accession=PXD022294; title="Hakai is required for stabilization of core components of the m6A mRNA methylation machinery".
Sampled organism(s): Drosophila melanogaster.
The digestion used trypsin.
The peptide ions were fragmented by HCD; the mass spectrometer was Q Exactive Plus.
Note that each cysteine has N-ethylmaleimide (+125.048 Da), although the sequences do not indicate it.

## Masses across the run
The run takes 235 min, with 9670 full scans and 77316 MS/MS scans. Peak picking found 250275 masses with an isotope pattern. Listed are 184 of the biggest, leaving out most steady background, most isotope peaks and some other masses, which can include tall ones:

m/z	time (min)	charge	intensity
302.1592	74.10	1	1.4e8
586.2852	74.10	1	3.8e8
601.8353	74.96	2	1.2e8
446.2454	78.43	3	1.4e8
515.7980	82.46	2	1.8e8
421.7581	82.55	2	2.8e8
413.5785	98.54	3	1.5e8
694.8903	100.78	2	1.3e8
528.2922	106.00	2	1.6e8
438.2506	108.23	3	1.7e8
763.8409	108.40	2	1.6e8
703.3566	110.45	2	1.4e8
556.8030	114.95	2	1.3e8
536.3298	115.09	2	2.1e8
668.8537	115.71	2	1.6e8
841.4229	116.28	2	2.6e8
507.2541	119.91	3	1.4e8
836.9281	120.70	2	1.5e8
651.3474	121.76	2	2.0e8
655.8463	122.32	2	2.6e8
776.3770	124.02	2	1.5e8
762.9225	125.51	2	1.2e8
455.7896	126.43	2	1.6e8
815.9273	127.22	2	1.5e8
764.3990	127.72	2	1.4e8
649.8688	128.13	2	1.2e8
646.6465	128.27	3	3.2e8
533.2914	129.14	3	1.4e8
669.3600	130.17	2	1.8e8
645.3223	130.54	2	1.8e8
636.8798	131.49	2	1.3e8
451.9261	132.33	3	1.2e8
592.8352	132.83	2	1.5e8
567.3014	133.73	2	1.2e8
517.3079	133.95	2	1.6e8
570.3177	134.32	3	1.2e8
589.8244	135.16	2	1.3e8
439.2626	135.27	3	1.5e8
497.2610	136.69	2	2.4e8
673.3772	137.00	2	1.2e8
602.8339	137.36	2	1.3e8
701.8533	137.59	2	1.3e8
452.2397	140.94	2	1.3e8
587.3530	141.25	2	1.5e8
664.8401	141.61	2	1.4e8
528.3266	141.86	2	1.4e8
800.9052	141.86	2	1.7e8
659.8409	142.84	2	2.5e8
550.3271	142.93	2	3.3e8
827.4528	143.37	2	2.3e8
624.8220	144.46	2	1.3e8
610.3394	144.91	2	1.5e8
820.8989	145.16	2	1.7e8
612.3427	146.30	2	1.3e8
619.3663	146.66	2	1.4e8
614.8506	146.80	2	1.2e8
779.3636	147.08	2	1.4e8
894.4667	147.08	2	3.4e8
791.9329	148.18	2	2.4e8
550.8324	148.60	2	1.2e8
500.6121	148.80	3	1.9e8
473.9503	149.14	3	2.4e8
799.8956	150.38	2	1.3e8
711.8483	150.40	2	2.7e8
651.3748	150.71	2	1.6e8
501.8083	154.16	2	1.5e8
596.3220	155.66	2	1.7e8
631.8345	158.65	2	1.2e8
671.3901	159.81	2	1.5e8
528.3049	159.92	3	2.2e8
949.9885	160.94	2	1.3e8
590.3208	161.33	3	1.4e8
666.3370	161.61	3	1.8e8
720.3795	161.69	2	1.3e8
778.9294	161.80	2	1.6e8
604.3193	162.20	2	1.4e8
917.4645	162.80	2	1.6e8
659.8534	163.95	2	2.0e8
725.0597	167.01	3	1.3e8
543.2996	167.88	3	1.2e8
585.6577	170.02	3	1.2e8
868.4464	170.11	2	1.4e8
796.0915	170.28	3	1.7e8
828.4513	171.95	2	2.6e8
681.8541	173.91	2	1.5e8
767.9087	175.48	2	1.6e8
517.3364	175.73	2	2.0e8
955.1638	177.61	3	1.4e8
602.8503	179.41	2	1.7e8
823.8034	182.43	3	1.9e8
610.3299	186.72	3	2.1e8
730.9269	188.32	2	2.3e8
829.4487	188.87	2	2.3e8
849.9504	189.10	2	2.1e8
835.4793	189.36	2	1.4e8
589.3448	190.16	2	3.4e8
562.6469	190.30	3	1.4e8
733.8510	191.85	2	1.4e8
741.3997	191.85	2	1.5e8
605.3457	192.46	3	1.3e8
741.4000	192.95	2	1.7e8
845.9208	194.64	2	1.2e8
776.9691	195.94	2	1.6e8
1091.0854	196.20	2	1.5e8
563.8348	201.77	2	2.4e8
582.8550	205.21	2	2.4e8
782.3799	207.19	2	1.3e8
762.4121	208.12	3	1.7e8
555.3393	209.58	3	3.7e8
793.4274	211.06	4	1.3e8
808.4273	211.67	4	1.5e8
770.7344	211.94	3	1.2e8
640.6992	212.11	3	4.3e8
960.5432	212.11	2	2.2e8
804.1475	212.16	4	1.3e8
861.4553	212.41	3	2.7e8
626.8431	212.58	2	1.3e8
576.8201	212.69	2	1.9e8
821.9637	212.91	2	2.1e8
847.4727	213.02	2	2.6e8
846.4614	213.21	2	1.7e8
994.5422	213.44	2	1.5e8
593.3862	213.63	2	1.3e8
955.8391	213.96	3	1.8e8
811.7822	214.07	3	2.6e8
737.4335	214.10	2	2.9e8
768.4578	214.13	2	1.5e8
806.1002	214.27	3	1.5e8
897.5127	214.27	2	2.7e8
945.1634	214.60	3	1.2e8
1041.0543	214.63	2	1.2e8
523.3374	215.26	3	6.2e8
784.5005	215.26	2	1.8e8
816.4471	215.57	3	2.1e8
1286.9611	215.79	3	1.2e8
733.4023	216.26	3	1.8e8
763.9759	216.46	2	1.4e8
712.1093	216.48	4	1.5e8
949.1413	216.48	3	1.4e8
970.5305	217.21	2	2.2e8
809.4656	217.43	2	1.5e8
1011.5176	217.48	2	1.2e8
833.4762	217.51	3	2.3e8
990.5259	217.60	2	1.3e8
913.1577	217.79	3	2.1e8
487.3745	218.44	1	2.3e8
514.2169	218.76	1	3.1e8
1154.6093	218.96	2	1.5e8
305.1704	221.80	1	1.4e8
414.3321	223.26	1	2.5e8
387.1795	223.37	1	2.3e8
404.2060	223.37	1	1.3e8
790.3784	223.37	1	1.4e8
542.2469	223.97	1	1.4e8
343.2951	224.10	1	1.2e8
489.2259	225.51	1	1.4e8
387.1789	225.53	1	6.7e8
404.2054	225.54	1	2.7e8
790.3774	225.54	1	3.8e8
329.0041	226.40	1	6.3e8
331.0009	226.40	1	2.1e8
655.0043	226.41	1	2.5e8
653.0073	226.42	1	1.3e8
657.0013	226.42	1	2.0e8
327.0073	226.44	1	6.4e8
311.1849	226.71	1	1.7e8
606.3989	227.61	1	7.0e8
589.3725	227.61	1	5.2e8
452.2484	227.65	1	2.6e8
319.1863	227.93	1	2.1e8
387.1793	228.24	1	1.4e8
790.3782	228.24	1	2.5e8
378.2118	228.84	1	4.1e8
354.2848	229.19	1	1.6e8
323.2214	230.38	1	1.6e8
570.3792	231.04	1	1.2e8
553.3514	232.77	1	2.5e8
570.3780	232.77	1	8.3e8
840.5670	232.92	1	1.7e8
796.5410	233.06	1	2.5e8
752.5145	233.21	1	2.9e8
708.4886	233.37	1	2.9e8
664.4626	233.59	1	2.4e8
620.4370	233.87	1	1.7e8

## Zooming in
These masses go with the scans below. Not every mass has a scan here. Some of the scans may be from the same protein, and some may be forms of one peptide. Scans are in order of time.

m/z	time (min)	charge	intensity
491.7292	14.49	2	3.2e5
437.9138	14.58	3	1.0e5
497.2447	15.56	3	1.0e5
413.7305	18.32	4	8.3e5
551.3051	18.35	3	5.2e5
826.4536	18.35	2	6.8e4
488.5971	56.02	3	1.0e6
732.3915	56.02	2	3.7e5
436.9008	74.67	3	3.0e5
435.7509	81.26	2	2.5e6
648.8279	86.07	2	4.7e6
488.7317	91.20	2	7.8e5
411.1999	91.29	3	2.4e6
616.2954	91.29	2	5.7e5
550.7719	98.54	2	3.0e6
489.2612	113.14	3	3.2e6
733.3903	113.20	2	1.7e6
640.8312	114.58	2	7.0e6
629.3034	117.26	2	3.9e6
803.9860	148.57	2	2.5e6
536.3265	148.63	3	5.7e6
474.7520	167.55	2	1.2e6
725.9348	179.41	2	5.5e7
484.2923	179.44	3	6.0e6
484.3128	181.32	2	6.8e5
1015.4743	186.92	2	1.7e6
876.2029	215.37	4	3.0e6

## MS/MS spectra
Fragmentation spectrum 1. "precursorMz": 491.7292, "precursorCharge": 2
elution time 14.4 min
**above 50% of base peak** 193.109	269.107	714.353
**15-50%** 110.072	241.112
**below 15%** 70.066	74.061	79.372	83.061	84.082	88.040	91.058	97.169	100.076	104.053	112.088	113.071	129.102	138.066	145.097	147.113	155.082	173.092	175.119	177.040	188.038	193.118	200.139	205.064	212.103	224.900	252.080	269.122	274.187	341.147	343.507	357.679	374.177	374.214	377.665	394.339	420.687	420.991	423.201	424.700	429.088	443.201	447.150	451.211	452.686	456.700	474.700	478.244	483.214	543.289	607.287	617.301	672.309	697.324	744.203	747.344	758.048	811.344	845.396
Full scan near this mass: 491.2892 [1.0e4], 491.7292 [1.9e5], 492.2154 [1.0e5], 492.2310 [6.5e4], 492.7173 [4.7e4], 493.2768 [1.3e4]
Best match: HMPNEQAR [98%]
Explained peaks: 175.119: y1 +R, 374.214: y3 +QA, 617.301: y5 +NE, 714.353: y6 +P, 357.679: y6²⁺, 845.396: y7 +M, 423.201: y7²⁺, 269.107: b2 +HM, 697.324: y6-NH3, 241.112: a2, 483.214: precursor-NH3²⁺, 212.103: int(PN), 341.147: int(PNE), 70.066: imm. P, 104.053: imm. M, 110.072: imm. H, 112.088: imm. R-NH3

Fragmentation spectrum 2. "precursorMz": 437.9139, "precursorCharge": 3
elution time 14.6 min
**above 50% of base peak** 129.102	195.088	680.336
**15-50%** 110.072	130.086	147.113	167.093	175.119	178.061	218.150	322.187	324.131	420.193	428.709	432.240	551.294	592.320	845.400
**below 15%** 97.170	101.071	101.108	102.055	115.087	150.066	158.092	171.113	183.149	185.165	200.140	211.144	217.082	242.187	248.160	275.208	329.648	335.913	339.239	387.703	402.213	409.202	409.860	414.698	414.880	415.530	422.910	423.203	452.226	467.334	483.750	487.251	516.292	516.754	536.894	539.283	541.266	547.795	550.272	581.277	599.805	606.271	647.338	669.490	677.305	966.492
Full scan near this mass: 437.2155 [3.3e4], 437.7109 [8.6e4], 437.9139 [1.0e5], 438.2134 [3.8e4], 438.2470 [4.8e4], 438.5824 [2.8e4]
Best match: KPLKPAASEGDAK [99%]
Explained peaks: 147.113: y1 +K, 218.150: y2 +A, 167.093: y3²⁺ +D, 606.271: y6 +SEG, 677.305: y7 +A, 845.400: y9 +PA, 423.203: y9²⁺, 487.251: y10²⁺ +K, 592.320: y12²⁺ +PL, 339.239: b3 +KPL, 467.334: b4 +K, 547.795: b11²⁺, 129.102: y1-H2O, 130.086: y1-NH3, 200.140: y2-H2O, 539.283: b11-NH3²⁺, 101.108: a1, 432.240: precursor-NH3³⁺, 102.055: imm. E

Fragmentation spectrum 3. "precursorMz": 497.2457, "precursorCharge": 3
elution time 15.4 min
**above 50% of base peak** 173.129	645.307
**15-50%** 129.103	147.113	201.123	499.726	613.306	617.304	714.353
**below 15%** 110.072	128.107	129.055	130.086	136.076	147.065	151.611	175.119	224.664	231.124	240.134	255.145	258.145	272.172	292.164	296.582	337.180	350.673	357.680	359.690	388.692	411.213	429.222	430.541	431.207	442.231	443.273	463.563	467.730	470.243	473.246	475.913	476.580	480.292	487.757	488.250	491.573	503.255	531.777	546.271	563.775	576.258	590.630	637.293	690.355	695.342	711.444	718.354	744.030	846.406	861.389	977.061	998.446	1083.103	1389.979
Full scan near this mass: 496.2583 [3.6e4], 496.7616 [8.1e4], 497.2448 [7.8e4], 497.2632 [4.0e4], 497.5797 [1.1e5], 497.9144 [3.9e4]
Compared with scan 1, the neutral mass is about 507.27 Da heavier. Recurring here: that scan's y1, y5, y6 and y6²⁺.
Best match: TVYKHM(ox)PNEQAR [99%]
Explained peaks: 175.119: y1 +R, 503.255: y4 +EQA, 617.304: y5 +N, 714.353: y6 +P, 357.680: y6²⁺, 861.389: y7 +M(ox), 998.446: y8 +H, 499.726: y8²⁺, 563.775: y9²⁺ +K, 645.307: y10²⁺ +Y, 430.541: y10³⁺, 463.563: y11³⁺ +V, 201.123: b2 +TV, 388.692: b6²⁺, 467.730: y8-CH4SO²⁺, 531.777: y9-CH4SO²⁺, 613.306: y10-CH4SO²⁺, 173.129: a2, 475.913: precursor-CH4SO³⁺, 491.573: precursor-NH3³⁺, 292.164: int(YK), 429.222: int(YKH), 576.258: int(YKHM(ox)), 110.072: imm. H, 136.076: imm. Y

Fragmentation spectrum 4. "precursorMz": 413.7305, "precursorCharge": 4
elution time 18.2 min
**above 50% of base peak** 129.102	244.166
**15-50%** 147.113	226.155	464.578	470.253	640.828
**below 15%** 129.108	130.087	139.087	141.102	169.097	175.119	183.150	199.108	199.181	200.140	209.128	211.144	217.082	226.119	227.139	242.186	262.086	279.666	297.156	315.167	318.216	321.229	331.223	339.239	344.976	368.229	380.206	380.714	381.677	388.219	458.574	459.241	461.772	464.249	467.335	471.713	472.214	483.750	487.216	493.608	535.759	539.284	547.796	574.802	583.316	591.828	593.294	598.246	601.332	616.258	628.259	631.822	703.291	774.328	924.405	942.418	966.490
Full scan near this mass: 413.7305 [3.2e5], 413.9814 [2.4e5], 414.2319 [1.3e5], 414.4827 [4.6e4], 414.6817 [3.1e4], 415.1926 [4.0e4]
Relative to scan 2, this peptide measures about 340.17 Da heavier. Shared peaks include scan 2's b3, b4, b11²⁺ and y1. Shifted by that mass, divided by the ion's charge: scan 2's y9²⁺ to 593.294 (y12²⁺ here).
Best match: KPLKPAASEGDAKDPK [99%]
Explained peaks: 147.113: y1 +K, 244.166: y2 +P, 279.666: y5²⁺ +AKD, 593.294: y12²⁺, 226.155: b2 +KP, 339.239: b3 +L, 467.335: b4 +K, 318.216: b6²⁺ +PA, 461.772: b9²⁺ +ASE, 547.796: b11²⁺ +GD, 583.316: b12²⁺ +A, 470.253: b14³⁺ +KD, 129.102: y1-H2O, 130.087: y1-NH3, 227.139: y2-NH3, 535.759: y11-H2O²⁺, 209.128: b2-NH3, 321.229: b3-H2O, 539.284: b11-NH3²⁺, 574.802: b12-NH3²⁺, 141.102: int(PA-CO), 169.097: int(PA), 183.150: int(PL-CO), 200.140: int(AK), 211.144: int(PL), 217.082: int(SE), 242.186: int(LK), 315.167: int(DAK), 368.229: int(KPAA)

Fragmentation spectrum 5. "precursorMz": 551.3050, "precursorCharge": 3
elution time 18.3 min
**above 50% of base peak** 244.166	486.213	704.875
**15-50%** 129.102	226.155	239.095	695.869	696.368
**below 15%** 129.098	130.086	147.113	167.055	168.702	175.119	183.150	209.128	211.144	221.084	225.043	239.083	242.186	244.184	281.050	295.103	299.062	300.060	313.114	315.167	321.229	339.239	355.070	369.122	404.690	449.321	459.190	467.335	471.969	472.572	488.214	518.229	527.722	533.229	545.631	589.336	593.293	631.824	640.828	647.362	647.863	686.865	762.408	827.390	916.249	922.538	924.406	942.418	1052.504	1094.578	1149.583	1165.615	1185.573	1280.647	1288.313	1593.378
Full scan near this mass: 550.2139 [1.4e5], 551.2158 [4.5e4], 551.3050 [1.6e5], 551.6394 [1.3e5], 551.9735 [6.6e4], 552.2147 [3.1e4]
The same neutral mass as scan 4, in a different charge state and at about the same time. The peaks in common include that scan's b2, b3, b4, y1, y2 and y12²⁺.
Best match: KPLKPAASEGDAKDPK [99%]
Explained peaks: 147.113: y1 +K, 244.166: y2 +P, 1185.573: y12, 593.293: y12²⁺, 762.408: y15²⁺ +PLK, 226.155: b2 +KP, 339.239: b3 +L, 467.335: b4 +K, 922.538: b9, 1094.578: b11 +GD, 1165.615: b12 +A, 647.362: b13²⁺ +K, 704.875: b14²⁺ +D, 129.102: y1-H2O, 130.086: y1-NH3, 209.128: b2-NH3, 321.229: b3-H2O, 449.321: b4-H2O, 695.869: b14-H2O²⁺, 696.368: b14-NH3²⁺, 545.631: precursor-NH3³⁺, 183.150: int(PL-CO), 211.144: int(PL), 242.186: int(LK), 315.167: int(DAK), 647.863: b13²⁺ 13C

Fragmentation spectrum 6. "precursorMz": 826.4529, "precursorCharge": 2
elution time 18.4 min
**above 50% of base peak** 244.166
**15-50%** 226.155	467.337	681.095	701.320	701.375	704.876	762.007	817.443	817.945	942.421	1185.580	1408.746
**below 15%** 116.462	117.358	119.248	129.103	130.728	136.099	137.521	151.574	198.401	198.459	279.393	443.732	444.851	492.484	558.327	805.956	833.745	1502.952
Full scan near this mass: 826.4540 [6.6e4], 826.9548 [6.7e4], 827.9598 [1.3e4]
Same neutral mass as scan 4, in a different charge state and at about the same time. Shared peaks include scan 4's b2, b4 and y2.
Best match: KPLKPAASEGDAKDPK [90%]
Explained peaks: 244.166: y2 +PK, 558.327: y5 +AKD, 1185.580: y12, 226.155: b2 +KP, 467.337: b4 +LK, 1408.746: b14, 704.876: b14²⁺, 129.103: y1-H2O, 817.443: precursor-H2O²⁺, 817.945: precursor-NH3²⁺

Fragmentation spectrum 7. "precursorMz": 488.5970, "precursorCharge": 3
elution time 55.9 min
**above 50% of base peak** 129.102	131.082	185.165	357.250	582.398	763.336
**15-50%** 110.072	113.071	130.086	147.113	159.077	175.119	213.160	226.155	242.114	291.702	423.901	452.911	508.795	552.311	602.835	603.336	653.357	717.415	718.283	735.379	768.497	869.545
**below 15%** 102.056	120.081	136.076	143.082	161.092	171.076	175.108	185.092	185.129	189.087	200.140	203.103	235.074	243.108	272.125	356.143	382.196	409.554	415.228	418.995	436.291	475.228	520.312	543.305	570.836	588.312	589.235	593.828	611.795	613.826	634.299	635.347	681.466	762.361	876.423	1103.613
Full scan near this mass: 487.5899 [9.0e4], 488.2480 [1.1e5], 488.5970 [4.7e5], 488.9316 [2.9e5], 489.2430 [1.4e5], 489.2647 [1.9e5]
Best match: ASTTSM(ox)TSVPKPLK [99%]
Explained peaks: 147.113: y1 +K, 357.250: y3 +PL, 582.398: y5 +PK, 291.702: y5²⁺, 681.466: y6 +V, 768.497: y7 +S, 869.545: y8 +T, 508.795: y9²⁺ +M(ox), 1103.613: y10 +S, 552.311: y10²⁺, 602.835: y11²⁺ +T, 653.357: y12²⁺ +T, 159.077: b2 +AS, 129.102: y1-H2O, 130.086: y1-NH3, 520.312: y10-CH4SO²⁺, 543.305: y10-H2O²⁺, 570.836: y11-CH4SO²⁺, 593.828: y11-H2O²⁺, 242.114: b3-H2O, 131.082: a2, 161.092: int(ST-CO), 171.076: int(ST-H2O), 175.108: int(TT-CO), 185.092: int(TT-H2O), 189.087: int(ST), 203.103: int(TT), 226.155: int(PK), 235.074: int(SM(ox)), 436.291: int(PKPL), 603.336: y11²⁺ 13C

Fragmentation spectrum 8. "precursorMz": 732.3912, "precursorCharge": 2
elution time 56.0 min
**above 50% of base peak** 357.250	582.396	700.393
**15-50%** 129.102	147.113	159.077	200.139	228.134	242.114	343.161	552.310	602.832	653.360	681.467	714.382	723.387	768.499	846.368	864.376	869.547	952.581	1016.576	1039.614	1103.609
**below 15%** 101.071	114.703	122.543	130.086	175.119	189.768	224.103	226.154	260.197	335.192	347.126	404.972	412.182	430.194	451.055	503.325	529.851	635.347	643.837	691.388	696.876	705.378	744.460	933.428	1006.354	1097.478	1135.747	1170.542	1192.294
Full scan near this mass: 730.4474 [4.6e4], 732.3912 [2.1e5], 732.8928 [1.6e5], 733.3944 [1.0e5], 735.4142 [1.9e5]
The same neutral mass as scan 7, in a different charge state and at about the same time. Shared peaks include that scan's y5, y6, y7, y8, y10, y10²⁺, y11²⁺ and y12²⁺.
Best match: ASTTSM(ox)TSVPKPLK [99%]
Explained peaks: 147.113: y1 +K, 260.197: y2 +L, 357.250: y3 +P, 582.396: y5 +PK, 681.467: y6 +V, 768.499: y7 +S, 869.547: y8 +T, 1016.576: y9 +M(ox), 1103.609: y10 +S, 552.310: y10²⁺, 602.832: y11²⁺ +T, 653.360: y12²⁺ +T, 696.876: y13²⁺ +S, 159.077: b2 +AS, 129.102: y1-H2O, 130.086: y1-NH3, 952.581: y9-CH4SO, 1039.614: y10-CH4SO, 242.114: b3-H2O, 343.161: b4-H2O, 430.194: b5-H2O, 864.376: b9-H2O, 700.393: precursor-CH4SO²⁺, 723.387: precursor-H2O²⁺, 226.154: int(PK)

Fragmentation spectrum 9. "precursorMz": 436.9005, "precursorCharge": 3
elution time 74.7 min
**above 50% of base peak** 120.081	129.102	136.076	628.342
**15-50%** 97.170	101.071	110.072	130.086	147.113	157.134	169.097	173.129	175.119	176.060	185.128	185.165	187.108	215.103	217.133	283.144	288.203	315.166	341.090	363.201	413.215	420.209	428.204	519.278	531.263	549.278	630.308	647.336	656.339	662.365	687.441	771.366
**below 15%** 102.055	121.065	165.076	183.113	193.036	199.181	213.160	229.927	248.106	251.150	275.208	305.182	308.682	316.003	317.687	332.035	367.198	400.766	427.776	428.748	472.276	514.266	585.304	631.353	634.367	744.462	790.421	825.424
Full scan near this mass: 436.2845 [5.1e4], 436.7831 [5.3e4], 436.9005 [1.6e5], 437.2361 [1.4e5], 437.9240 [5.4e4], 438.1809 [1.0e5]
Best match: SRFASIQVDSAK [95%]
Explained peaks: 147.113: y1 +K, 305.182: y3 +SA, 420.209: y4 +D, 519.278: y5 +V, 647.336: y6 +Q, 549.278: b5, 662.365: b6 +I, 790.421: b7 +Q, 129.102: y1-H2O, 130.086: y1-NH3, 630.308: y6-NH3, 315.166: y6-H2O²⁺, 531.263: b5-H2O, 634.367: a6, 101.071: imm. Q, 120.081: imm. F

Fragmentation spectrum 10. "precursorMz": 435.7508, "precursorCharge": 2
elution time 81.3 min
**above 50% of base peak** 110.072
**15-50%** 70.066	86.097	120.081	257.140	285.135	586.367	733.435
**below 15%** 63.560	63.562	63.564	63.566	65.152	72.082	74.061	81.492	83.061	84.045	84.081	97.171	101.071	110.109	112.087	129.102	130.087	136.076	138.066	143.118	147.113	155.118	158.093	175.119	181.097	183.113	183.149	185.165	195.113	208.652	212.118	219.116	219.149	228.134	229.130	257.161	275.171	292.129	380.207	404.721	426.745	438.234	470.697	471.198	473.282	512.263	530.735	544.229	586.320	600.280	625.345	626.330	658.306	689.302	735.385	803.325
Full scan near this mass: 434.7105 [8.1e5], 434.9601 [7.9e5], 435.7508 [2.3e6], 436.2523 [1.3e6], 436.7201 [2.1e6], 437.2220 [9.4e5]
Best match: HFLNLAR [99%]
Explained peaks: 175.119: y1 +R, 473.282: y4 +NLA, 586.367: y5 +L, 733.435: y6 +F, 285.135: b2 +HF, 512.263: b4 +LN, 625.345: b5 +L, 158.093: y1-NH3, 229.130: y2-NH3, 380.207: b3-H2O, 257.140: a2, 426.745: precursor-H2O²⁺, 228.134: int(LN), 86.097: imm. L/I, 110.072: imm. H, 112.087: imm. R-NH3, 120.081: imm. F

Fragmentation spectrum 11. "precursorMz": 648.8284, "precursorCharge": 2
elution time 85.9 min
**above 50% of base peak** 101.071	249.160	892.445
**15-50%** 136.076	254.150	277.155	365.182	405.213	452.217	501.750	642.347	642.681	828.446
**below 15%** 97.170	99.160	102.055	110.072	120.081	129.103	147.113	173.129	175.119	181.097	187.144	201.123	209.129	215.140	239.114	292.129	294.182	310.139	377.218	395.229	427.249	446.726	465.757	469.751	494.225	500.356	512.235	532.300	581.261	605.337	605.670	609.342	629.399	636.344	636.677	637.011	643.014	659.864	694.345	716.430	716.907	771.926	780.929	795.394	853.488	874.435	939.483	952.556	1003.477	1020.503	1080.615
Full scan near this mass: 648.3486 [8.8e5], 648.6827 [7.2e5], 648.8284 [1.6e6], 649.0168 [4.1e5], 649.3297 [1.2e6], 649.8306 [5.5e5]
Best match: LYQPTLESM(ox)AK [99%]
Explained peaks: 147.113: y1 +K, 365.182: y3 +M(ox)A, 452.217: y4 +S, 581.261: y5 +E, 694.345: y6 +L, 795.394: y7 +T, 892.445: y8 +P, 446.726: y8²⁺, 1020.503: y9 +Q, 277.155: b2 +LY, 405.213: b3 +Q, 129.103: y1-H2O, 201.123: y2-NH3, 828.446: y8-CH4SO, 874.435: y8-H2O, 1003.477: y9-NH3, 501.750: y9-H2O²⁺, 249.160: a2, 377.218: a3, 187.144: int(TL-CO), 215.140: int(TL), 292.129: int(YQ), 101.071: imm. Q, 102.055: imm. E, 136.076: imm. Y

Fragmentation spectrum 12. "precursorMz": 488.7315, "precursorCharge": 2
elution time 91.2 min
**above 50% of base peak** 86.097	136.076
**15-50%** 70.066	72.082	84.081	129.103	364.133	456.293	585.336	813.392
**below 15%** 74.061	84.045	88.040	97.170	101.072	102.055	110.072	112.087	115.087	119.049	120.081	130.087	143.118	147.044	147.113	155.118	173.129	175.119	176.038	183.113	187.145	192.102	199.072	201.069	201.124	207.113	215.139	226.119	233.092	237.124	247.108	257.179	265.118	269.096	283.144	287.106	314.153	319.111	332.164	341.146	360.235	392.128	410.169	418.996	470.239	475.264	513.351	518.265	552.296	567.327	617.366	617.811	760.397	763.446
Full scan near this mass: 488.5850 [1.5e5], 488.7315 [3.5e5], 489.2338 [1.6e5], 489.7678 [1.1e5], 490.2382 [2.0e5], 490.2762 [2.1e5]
Best match: YCEPAIR [98%]
Explained peaks: 175.119: y1 +R, 456.293: y4 +PAI, 585.336: y5 +E, 813.392: y6 +C, 392.128: b2 +YC, 567.327: y5-H2O, 364.133: a2, 70.066: imm. P, 84.045: imm. E-H2O, 86.097: imm. L/I, 102.055: imm. E, 112.087: imm. R-NH3, 136.076: imm. Y

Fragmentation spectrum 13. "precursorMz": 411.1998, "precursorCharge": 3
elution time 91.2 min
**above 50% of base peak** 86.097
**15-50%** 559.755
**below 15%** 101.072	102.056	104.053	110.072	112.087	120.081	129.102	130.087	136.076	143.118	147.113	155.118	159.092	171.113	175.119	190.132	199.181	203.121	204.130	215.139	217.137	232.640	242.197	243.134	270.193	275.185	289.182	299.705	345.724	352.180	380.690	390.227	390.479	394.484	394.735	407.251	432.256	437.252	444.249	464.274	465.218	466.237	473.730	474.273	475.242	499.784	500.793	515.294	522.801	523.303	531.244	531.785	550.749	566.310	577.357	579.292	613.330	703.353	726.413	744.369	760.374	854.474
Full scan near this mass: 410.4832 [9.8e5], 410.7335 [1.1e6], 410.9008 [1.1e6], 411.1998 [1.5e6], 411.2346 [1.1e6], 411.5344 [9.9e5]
Best match: IGDWGHEYVR [99%]
Explained peaks: 175.119: y1 +R, 437.252: y3 +YV, 703.353: y5 +HE, 352.180: y5²⁺, 760.374: y6 +G, 380.690: y6²⁺, 473.730: y7²⁺ +W, 531.244: y8²⁺ +D, 559.755: y9²⁺ +G, 171.113: b2 +IG, 465.218: y7-NH3²⁺, 550.749: y9-H2O²⁺, 143.118: a2, 86.097: imm. L/I, 102.056: imm. E, 110.072: imm. H, 112.087: imm. R-NH3, 136.076: imm. Y, 159.092: imm. W
Probably co-isolated: RIHGILEQIM(ox)KER [z=4] - 270.193: b2, 407.251: b3, 432.256: y3, 464.274: b4, 577.357: b5, 579.292: y4

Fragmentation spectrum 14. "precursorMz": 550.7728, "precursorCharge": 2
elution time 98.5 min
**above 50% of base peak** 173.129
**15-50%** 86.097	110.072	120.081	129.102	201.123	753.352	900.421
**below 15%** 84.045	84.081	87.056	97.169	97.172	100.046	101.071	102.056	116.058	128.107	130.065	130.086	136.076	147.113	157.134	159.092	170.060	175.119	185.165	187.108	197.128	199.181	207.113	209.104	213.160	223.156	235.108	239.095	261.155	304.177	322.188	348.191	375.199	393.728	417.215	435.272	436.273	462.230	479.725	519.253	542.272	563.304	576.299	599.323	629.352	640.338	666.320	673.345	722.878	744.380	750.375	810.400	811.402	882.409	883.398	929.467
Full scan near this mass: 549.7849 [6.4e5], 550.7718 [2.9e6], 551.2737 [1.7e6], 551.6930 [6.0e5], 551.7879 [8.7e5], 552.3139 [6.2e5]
Best match: TVFSFGSNNK [99%]
Explained peaks: 147.113: y1 +K, 261.155: y2 +N, 375.199: y3 +N, 462.230: y4 +S, 519.253: y5 +G, 666.320: y6 +F, 753.352: y7 +S, 900.421: y8 +F, 201.123: b2 +TV, 348.191: b3 +F, 129.102: y1-H2O, 130.086: y1-NH3, 882.409: y8-H2O, 883.398: y8-NH3, 417.215: b4-H2O, 173.129: a2, 207.113: int(FS-CO), 235.108: int(FS), 84.081: imm. K-NH3, 87.056: imm. N, 120.081: imm. F

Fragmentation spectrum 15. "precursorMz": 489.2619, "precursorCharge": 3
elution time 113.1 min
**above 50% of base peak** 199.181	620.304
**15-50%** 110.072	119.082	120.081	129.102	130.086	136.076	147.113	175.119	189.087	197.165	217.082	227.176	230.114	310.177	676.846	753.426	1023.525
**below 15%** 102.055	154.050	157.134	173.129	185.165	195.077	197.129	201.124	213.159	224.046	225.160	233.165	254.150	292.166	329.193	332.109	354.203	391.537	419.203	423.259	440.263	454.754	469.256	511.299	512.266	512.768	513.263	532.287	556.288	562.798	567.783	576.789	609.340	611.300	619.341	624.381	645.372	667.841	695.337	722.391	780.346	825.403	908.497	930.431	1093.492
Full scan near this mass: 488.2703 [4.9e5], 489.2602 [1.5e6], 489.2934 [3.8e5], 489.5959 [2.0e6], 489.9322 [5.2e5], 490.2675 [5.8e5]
Best match: LLSEDGNKWLYK [99%]
Explained peaks: 147.113: y1 +K, 310.177: y2 +Y, 423.259: y3 +L, 609.340: y4 +W, 908.497: y7 +GNK, 454.754: y7²⁺, 1023.525: y8 +D, 512.266: y8²⁺, 576.789: y9²⁺ +E, 620.304: y10²⁺ +S, 676.846: y11²⁺ +L, 227.176: b2 +LL, 129.102: y1-H2O, 130.086: y1-NH3, 292.166: y2-H2O, 567.783: y9-H2O²⁺, 611.300: y10-H2O²⁺, 667.841: y11-H2O²⁺, 199.181: a2, 173.129: int(LS-CO), 189.087: int(SE-CO), 201.124: int(LS), 217.082: int(SE), 332.109: int(SED), 102.055: imm. E, 136.076: imm. Y, 512.768: y8²⁺ 13C

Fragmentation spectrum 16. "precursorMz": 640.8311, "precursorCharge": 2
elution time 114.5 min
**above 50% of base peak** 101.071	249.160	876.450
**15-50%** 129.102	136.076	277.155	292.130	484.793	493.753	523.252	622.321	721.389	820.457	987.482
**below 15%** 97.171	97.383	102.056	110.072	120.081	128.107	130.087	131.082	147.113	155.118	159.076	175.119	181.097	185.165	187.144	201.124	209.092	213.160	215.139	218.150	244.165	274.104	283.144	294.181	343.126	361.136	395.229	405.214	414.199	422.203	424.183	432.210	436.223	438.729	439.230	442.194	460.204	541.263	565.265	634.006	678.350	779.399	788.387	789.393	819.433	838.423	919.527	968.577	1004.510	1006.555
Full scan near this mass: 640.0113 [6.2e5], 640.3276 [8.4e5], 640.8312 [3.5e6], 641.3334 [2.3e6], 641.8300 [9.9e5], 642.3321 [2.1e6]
Relative to scan 11, the neutral mass is about 15.99 Da lighter. Shared peaks include scan 11's b2, b3 and y1. Shifted by that mass: scan 11's y4 to 436.223, y5 to 565.265, y6 to 678.350, y7 to 779.399, y8 to 876.450.
Best match: LYQPTLESMAK [99%]
Explained peaks: 147.113: y1 +K, 218.150: y2 +A, 436.223: y4 +SM, 565.265: y5 +E, 678.350: y6 +L, 779.399: y7 +T, 876.450: y8 +P, 438.729: y8²⁺, 1004.510: y9 +Q, 277.155: b2 +LY, 405.214: b3 +Q, 129.102: y1-H2O, 130.087: y1-NH3, 201.124: y2-NH3, 987.482: y9-NH3, 493.753: y9-H2O²⁺, 249.160: a2, 187.144: int(TL-CO), 215.139: int(TL), 292.130: int(YQ), 101.071: imm. Q, 102.056: imm. E, 136.076: imm. Y, 439.230: y8²⁺ 13C

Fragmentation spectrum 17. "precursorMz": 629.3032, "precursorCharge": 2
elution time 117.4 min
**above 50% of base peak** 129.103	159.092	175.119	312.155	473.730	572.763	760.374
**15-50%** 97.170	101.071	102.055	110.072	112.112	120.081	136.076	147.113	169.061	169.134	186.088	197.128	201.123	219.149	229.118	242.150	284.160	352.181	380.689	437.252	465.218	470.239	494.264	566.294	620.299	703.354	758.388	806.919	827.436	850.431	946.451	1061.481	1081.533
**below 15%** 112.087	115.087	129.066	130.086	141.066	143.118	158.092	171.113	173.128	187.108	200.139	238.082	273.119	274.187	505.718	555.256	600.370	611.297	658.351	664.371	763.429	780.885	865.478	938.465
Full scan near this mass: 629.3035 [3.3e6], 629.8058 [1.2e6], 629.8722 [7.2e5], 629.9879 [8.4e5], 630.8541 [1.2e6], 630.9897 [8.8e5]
Compared with scan 13, the neutral mass is about 26.01 Da heavier. The peaks in common include scan 13's y1, y3, y5, y5²⁺, y6, y6²⁺ and y7²⁺. Moved by the same mass: scan 13's b2 to 197.128.
Best match: (+26)-IGDWGHEYVR [65%]
Explained peaks: 175.119: y1 +R, 274.187: y2 +V, 437.252: y3 +Y, 566.294: y4 +E, 703.354: y5 +H, 352.181: y5²⁺, 760.374: y6 +G, 380.689: y6²⁺, 946.451: y7 +W, 473.730: y7²⁺, 1061.481: y8 +D, 197.128: b2 +(+26)-IG, 312.155: b3 +D, 555.256: b5 +WG, 158.092: y1-NH3, 465.218: y7-NH3²⁺, 112.112: a1, 169.134: a2, 284.160: a3, 620.299: precursor-H2O²⁺, 102.055: imm. E, 110.072: imm. H, 112.087: imm. R-NH3, 136.076: imm. Y, 159.092: imm. W

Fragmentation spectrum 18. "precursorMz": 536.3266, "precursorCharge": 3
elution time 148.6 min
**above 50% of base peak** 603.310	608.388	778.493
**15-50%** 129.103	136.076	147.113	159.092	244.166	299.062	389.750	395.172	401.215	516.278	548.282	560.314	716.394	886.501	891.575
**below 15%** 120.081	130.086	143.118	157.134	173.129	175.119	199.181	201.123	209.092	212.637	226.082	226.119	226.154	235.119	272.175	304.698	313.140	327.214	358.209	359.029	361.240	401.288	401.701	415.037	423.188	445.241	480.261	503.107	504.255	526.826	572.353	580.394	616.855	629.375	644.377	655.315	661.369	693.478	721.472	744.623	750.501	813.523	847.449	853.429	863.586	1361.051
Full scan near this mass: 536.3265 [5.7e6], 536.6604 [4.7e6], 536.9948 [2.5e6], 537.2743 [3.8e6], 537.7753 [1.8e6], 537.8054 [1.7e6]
Best match: RAVPLALGLISASNPK [99%]
Explained peaks: 147.113: y1 +K, 244.166: y2 +P, 358.209: y3 +N, 445.241: y4 +S, 516.278: y5 +A, 603.310: y6 +S, 716.394: y7 +I, 886.501: y9 +GL, 327.214: b3 +RAV, 212.637: b4²⁺ +P, 608.388: b6 +LA, 304.698: b6²⁺, 721.472: b7 +L, 361.240: b7²⁺, 778.493: b8 +G, 389.750: b8²⁺, 891.575: b9 +L, 129.103: y1-H2O, 130.086: y1-NH3, 226.154: y2-H2O, 580.394: a6, 693.478: a7, 750.501: a8, 863.586: a9, 173.129: int(IS-CO), 201.123: int(IS)
Probably co-isolated: EPWLFPER [z=2] - 175.119: y1, 401.215: y3, 548.282: y4, 661.369: y5, 847.449: y6

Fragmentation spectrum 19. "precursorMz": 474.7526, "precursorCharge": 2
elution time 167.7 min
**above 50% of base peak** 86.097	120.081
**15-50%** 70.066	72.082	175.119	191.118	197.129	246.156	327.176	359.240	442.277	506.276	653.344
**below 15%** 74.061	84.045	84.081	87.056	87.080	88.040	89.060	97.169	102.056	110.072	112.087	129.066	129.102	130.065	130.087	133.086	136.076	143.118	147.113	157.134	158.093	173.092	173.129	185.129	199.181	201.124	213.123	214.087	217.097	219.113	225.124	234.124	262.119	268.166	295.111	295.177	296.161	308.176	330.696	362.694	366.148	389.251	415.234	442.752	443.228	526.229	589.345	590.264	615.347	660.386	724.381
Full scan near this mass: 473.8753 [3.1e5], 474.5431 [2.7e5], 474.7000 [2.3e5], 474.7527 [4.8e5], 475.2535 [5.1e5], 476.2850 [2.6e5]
Best match: (pyro)-QLAFM(ox)LAR [99%]
Explained peaks: 175.119: y1 +R, 246.156: y2 +A, 359.240: y3 +L, 506.276: y4 +M(ox), 653.344: y5 +F, 327.176: y5²⁺, 724.381: y6 +A, 362.694: y6²⁺, 225.124: b2 +(pyro)-QL, 296.161: b3 +A, 443.228: b4 +F, 590.264: b5 +M(ox), 158.093: y1-NH3, 442.277: y4-CH4SO, 589.345: y5-CH4SO, 295.177: y5-CH4SO²⁺, 660.386: y6-CH4SO, 330.696: y6-CH4SO²⁺, 84.045: a1, 197.129: a2, 268.166: a3, 415.234: a4, 442.752: precursor-CH4SO²⁺, 157.134: int(LA-CO), 185.129: int(LA), 191.118: int(AF-CO), 219.113: int(AF), 295.111: int(FM(ox)), 366.148: int(AFM(ox)), 86.097: imm. L/I, 112.087: imm. R-NH3, 120.081: imm. F

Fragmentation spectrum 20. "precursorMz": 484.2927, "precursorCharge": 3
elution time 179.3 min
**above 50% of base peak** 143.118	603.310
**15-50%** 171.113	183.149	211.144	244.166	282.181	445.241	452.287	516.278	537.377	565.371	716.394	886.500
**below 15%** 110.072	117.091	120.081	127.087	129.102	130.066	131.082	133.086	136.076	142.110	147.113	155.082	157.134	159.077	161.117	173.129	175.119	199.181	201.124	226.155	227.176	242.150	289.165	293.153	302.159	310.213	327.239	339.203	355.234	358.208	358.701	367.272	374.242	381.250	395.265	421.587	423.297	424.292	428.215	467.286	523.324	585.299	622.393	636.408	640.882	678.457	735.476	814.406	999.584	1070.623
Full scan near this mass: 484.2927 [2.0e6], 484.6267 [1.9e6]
Relative to scan 18, the neutral mass is about 156.10 Da lighter. Recurring here: scan 18's y1, y2, y3, y4, y5, y6, y7 and y9. Shifted by that mass: scan 18's b3 to 171.113 (b2 here), b6 to 452.287 (b5 here), b7 to 565.371 (b6 here), b8 to 622.393 (b7 here), b9 to 735.476 (b8 here).
Best match: AVPLALGLISASNPK [99%]
Explained peaks: 147.113: y1 +K, 244.166: y2 +P, 358.208: y3 +N, 445.241: y4 +S, 516.278: y5 +A, 603.310: y6 +S, 302.159: y6²⁺, 716.394: y7 +I, 358.701: y7²⁺, 886.500: y9 +GL, 999.584: y10 +L, 1070.623: y11 +A, 640.882: y13²⁺ +PL, 171.113: b2 +AV, 381.250: b4 +PL, 452.287: b5 +A, 565.371: b6 +L, 622.393: b7 +G, 735.476: b8 +L, 129.102: y1-H2O, 226.155: y2-H2O, 428.215: y4-NH3, 585.299: y6-H2O, 293.153: y6-H2O²⁺, 143.118: a2, 424.292: a5, 537.377: a6, 131.082: int(SA-CO), 159.077: int(SA), 173.129: int(IS-CO), 183.149: int(PL-CO), 199.181: int(LI-CO), 201.124: int(IS), 211.144: int(PL), 227.176: int(LI), 242.150: int(ALG), 282.181: int(PLA), 310.213: int(VPL), 355.234: int(LALG), 395.265: int(PLAL)

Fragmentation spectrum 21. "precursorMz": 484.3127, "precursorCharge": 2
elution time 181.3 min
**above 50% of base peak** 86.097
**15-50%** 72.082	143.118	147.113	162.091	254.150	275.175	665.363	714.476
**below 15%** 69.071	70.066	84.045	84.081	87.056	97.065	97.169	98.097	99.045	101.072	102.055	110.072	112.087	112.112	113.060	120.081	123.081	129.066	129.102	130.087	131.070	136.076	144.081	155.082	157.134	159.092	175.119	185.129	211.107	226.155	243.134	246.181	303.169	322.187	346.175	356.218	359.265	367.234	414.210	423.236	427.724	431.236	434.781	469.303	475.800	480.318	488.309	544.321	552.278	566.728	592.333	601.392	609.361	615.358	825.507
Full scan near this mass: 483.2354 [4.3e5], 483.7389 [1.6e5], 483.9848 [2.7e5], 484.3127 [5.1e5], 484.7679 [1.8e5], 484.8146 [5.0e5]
Best match: (+26)-VQLIELVK [90%]
Explained peaks: 147.113: y1 +K, 246.181: y2 +V, 359.265: y3 +L, 488.309: y4 +E, 601.392: y5 +I, 714.476: y6 +L, 254.150: b2 +(+26)-VQ, 367.234: b3 +L, 480.318: b4 +I, 609.361: b5 +E, 129.102: y1-H2O, 130.087: y1-NH3, 825.507: y7-NH3, 592.333: b5-NH3, 98.097: a1, 226.155: a2, 475.800: precursor-NH3²⁺, 243.134: int(IE), 356.218: int(LIE), 469.303: int(LIEL), 72.082: imm. V, 84.045: imm. E-H2O, 84.081: imm. K-NH3, 86.097: imm. L/I, 101.072: imm. Q, 102.055: imm. E

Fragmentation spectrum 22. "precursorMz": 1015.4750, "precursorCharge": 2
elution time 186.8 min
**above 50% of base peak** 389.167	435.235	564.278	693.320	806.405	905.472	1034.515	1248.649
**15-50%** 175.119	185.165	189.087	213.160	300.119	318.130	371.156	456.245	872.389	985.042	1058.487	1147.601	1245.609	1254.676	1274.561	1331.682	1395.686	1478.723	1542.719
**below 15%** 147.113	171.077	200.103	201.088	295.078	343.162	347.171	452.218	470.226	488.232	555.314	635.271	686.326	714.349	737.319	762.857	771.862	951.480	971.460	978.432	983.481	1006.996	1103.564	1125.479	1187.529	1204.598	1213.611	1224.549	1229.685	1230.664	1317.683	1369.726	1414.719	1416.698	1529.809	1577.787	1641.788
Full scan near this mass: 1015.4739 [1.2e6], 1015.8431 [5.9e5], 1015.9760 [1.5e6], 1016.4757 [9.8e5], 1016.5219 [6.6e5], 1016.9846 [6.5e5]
Best match: STEAVM(ox)M(ox)TLEVLEEPYR [99%]
Explained peaks: 175.119: y1 +R, 435.235: y3 +PY, 564.278: y4 +E, 693.320: y5 +E, 806.405: y6 +L, 905.472: y7 +V, 1034.515: y8 +E, 1147.601: y9 +L, 1248.649: y10 +T, 1395.686: y11 +M(ox), 1542.719: y12 +M(ox), 771.862: y12²⁺, 1641.788: y13 +V, 189.087: b2 +ST, 318.130: b3 +E, 389.167: b4 +A, 488.232: b5 +V, 635.271: b6 +M(ox), 1125.479: b10, 1224.549: b11 +V, 1331.682: y11-CH4SO, 1478.723: y12-CH4SO, 762.857: y12-H2O²⁺, 1577.787: y13-CH4SO, 171.077: b2-H2O, 300.119: b3-H2O, 371.156: b4-H2O, 470.226: b5-H2O, 978.432: b9-H2O, 983.481: precursor-CH4SO²⁺, 185.165: int(VL-CO), 201.088: int(EA), 213.160: int(VL), 295.078: int(M(ox)M(ox))

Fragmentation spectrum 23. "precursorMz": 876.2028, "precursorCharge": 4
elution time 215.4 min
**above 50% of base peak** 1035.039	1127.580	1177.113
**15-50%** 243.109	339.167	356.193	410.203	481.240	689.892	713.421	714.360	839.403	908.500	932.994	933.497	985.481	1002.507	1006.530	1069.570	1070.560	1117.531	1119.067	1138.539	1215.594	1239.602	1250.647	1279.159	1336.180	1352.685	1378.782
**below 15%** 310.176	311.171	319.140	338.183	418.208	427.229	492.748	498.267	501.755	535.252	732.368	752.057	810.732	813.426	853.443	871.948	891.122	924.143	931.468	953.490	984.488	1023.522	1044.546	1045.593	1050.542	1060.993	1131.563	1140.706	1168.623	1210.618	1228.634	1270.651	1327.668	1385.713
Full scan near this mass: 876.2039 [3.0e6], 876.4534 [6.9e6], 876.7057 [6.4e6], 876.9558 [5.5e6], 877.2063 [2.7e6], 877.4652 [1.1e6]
Against scan 15, this peptide measures about 2036.02 Da heavier. The peaks in common include that scan's y2, y7 and y8.
Best match: QNLAASFVNGFVNAGFGVDKLLSEDGNKWLYK [99%]
Explained peaks: 310.176: y2 +YK, 908.500: y7, 1023.522: y8 +D, 1239.602: y10 +SE, 1352.685: y11 +L, 932.994: y16²⁺, 1006.530: y17²⁺ +F, 1035.039: y18²⁺ +G, 1070.560: y19²⁺ +A, 1127.580: y20²⁺ +N, 752.057: y20³⁺, 1177.113: y21²⁺ +V, 1250.647: y22²⁺ +F, 1279.159: y23²⁺ +G, 1336.180: y24²⁺ +N, 891.122: y24³⁺, 1385.713: y25²⁺ +V, 924.143: y25³⁺, 243.109: b2 +QN, 356.193: b3 +L, 427.229: b4 +A, 498.267: b5 +A, 732.368: b7 +SF, 1002.507: b10 +VNG, 1119.067: y20-NH3²⁺, 1270.651: y23-NH3²⁺, 1327.668: y24-NH3²⁺, 338.183: b3-H2O, 339.167: b3-NH3, 410.203: b4-NH3, 481.240: b5-NH3, 714.360: b7-H2O, 813.426: b8-H2O, 984.488: b10-H2O, 985.481: b10-NH3, 1131.563: b11-H2O, 871.948: precursor-NH3⁴⁺, 319.140: int(NGF), 418.208: int(FVNG), 933.497: y16²⁺ 13C

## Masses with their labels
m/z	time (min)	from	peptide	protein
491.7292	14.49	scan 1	HMPNEQAR	Rpn1
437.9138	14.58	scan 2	KPLKPAASEGDAK	Rpn1
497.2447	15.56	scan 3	TVYKHM(ox)PNEQAR	Rpn1
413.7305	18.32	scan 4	KPLKPAASEGDAKDPK	Rpn1
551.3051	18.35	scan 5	KPLKPAASEGDAKDPK	Rpn1
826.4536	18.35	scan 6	KPLKPAASEGDAKDPK	Rpn1
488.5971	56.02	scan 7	ASTTSM(ox)TSVPKPLK	Rpn1
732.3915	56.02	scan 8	ASTTSM(ox)TSVPKPLK	Rpn1
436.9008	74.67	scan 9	SRFASIQVDSAK	Rpn1
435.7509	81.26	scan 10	HFLNLAR	Rpn1
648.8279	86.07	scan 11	LYQPTLESM(ox)AK	Rpn1
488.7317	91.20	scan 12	YCEPAIR	Rpn1
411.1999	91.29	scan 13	IGDWGHEYVR	Rpn1
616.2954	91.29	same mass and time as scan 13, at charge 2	IGDWGHEYVR	Rpn1
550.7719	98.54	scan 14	TVFSFGSNNK	Rpn1
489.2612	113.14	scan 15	LLSEDGNKWLYK	Rpn1
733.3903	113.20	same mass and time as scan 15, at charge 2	LLSEDGNKWLYK	Rpn1
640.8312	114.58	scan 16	LYQPTLESMAK	Rpn1
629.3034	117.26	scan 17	(+26)-IGDWGHEYVR (uncertain)	Rpn1, if the peptide is right
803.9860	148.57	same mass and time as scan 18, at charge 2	RAVPLALGLISASNPK	Rpn1
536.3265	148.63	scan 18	RAVPLALGLISASNPK	Rpn1
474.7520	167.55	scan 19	(pyro)-QLAFM(ox)LAR	Rpn1
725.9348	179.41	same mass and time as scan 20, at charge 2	AVPLALGLISASNPK	Rpn1
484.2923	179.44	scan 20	AVPLALGLISASNPK	Rpn1
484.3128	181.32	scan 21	(+26)-VQLIELVK	Rpn1
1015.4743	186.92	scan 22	STEAVM(ox)M(ox)TLEVLEEPYR	Rpn1
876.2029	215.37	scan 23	QNLAASFVNGFVNAGFGVDKLLSEDGNKWLYK	Rpn1

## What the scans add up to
- Scans 1, 2, 3, 4, 5, 6, 7, 8, 9, 10, 11, 12, 13, 14, 15, 16, 18, 19, 20, 21, 22 and 23: 18 peptides of 26S proteasome non-ATPase regulatory subunit 2 (Rpn1, Q9VW54). These scans cover residues 10-25, 68-78, 82-95, 106-117, 150-159, 178-185, 289-296, 325-331, 354-397, 499-508, 573-589 and 692-714 of its 919 residues. Scan 17 may belong here too.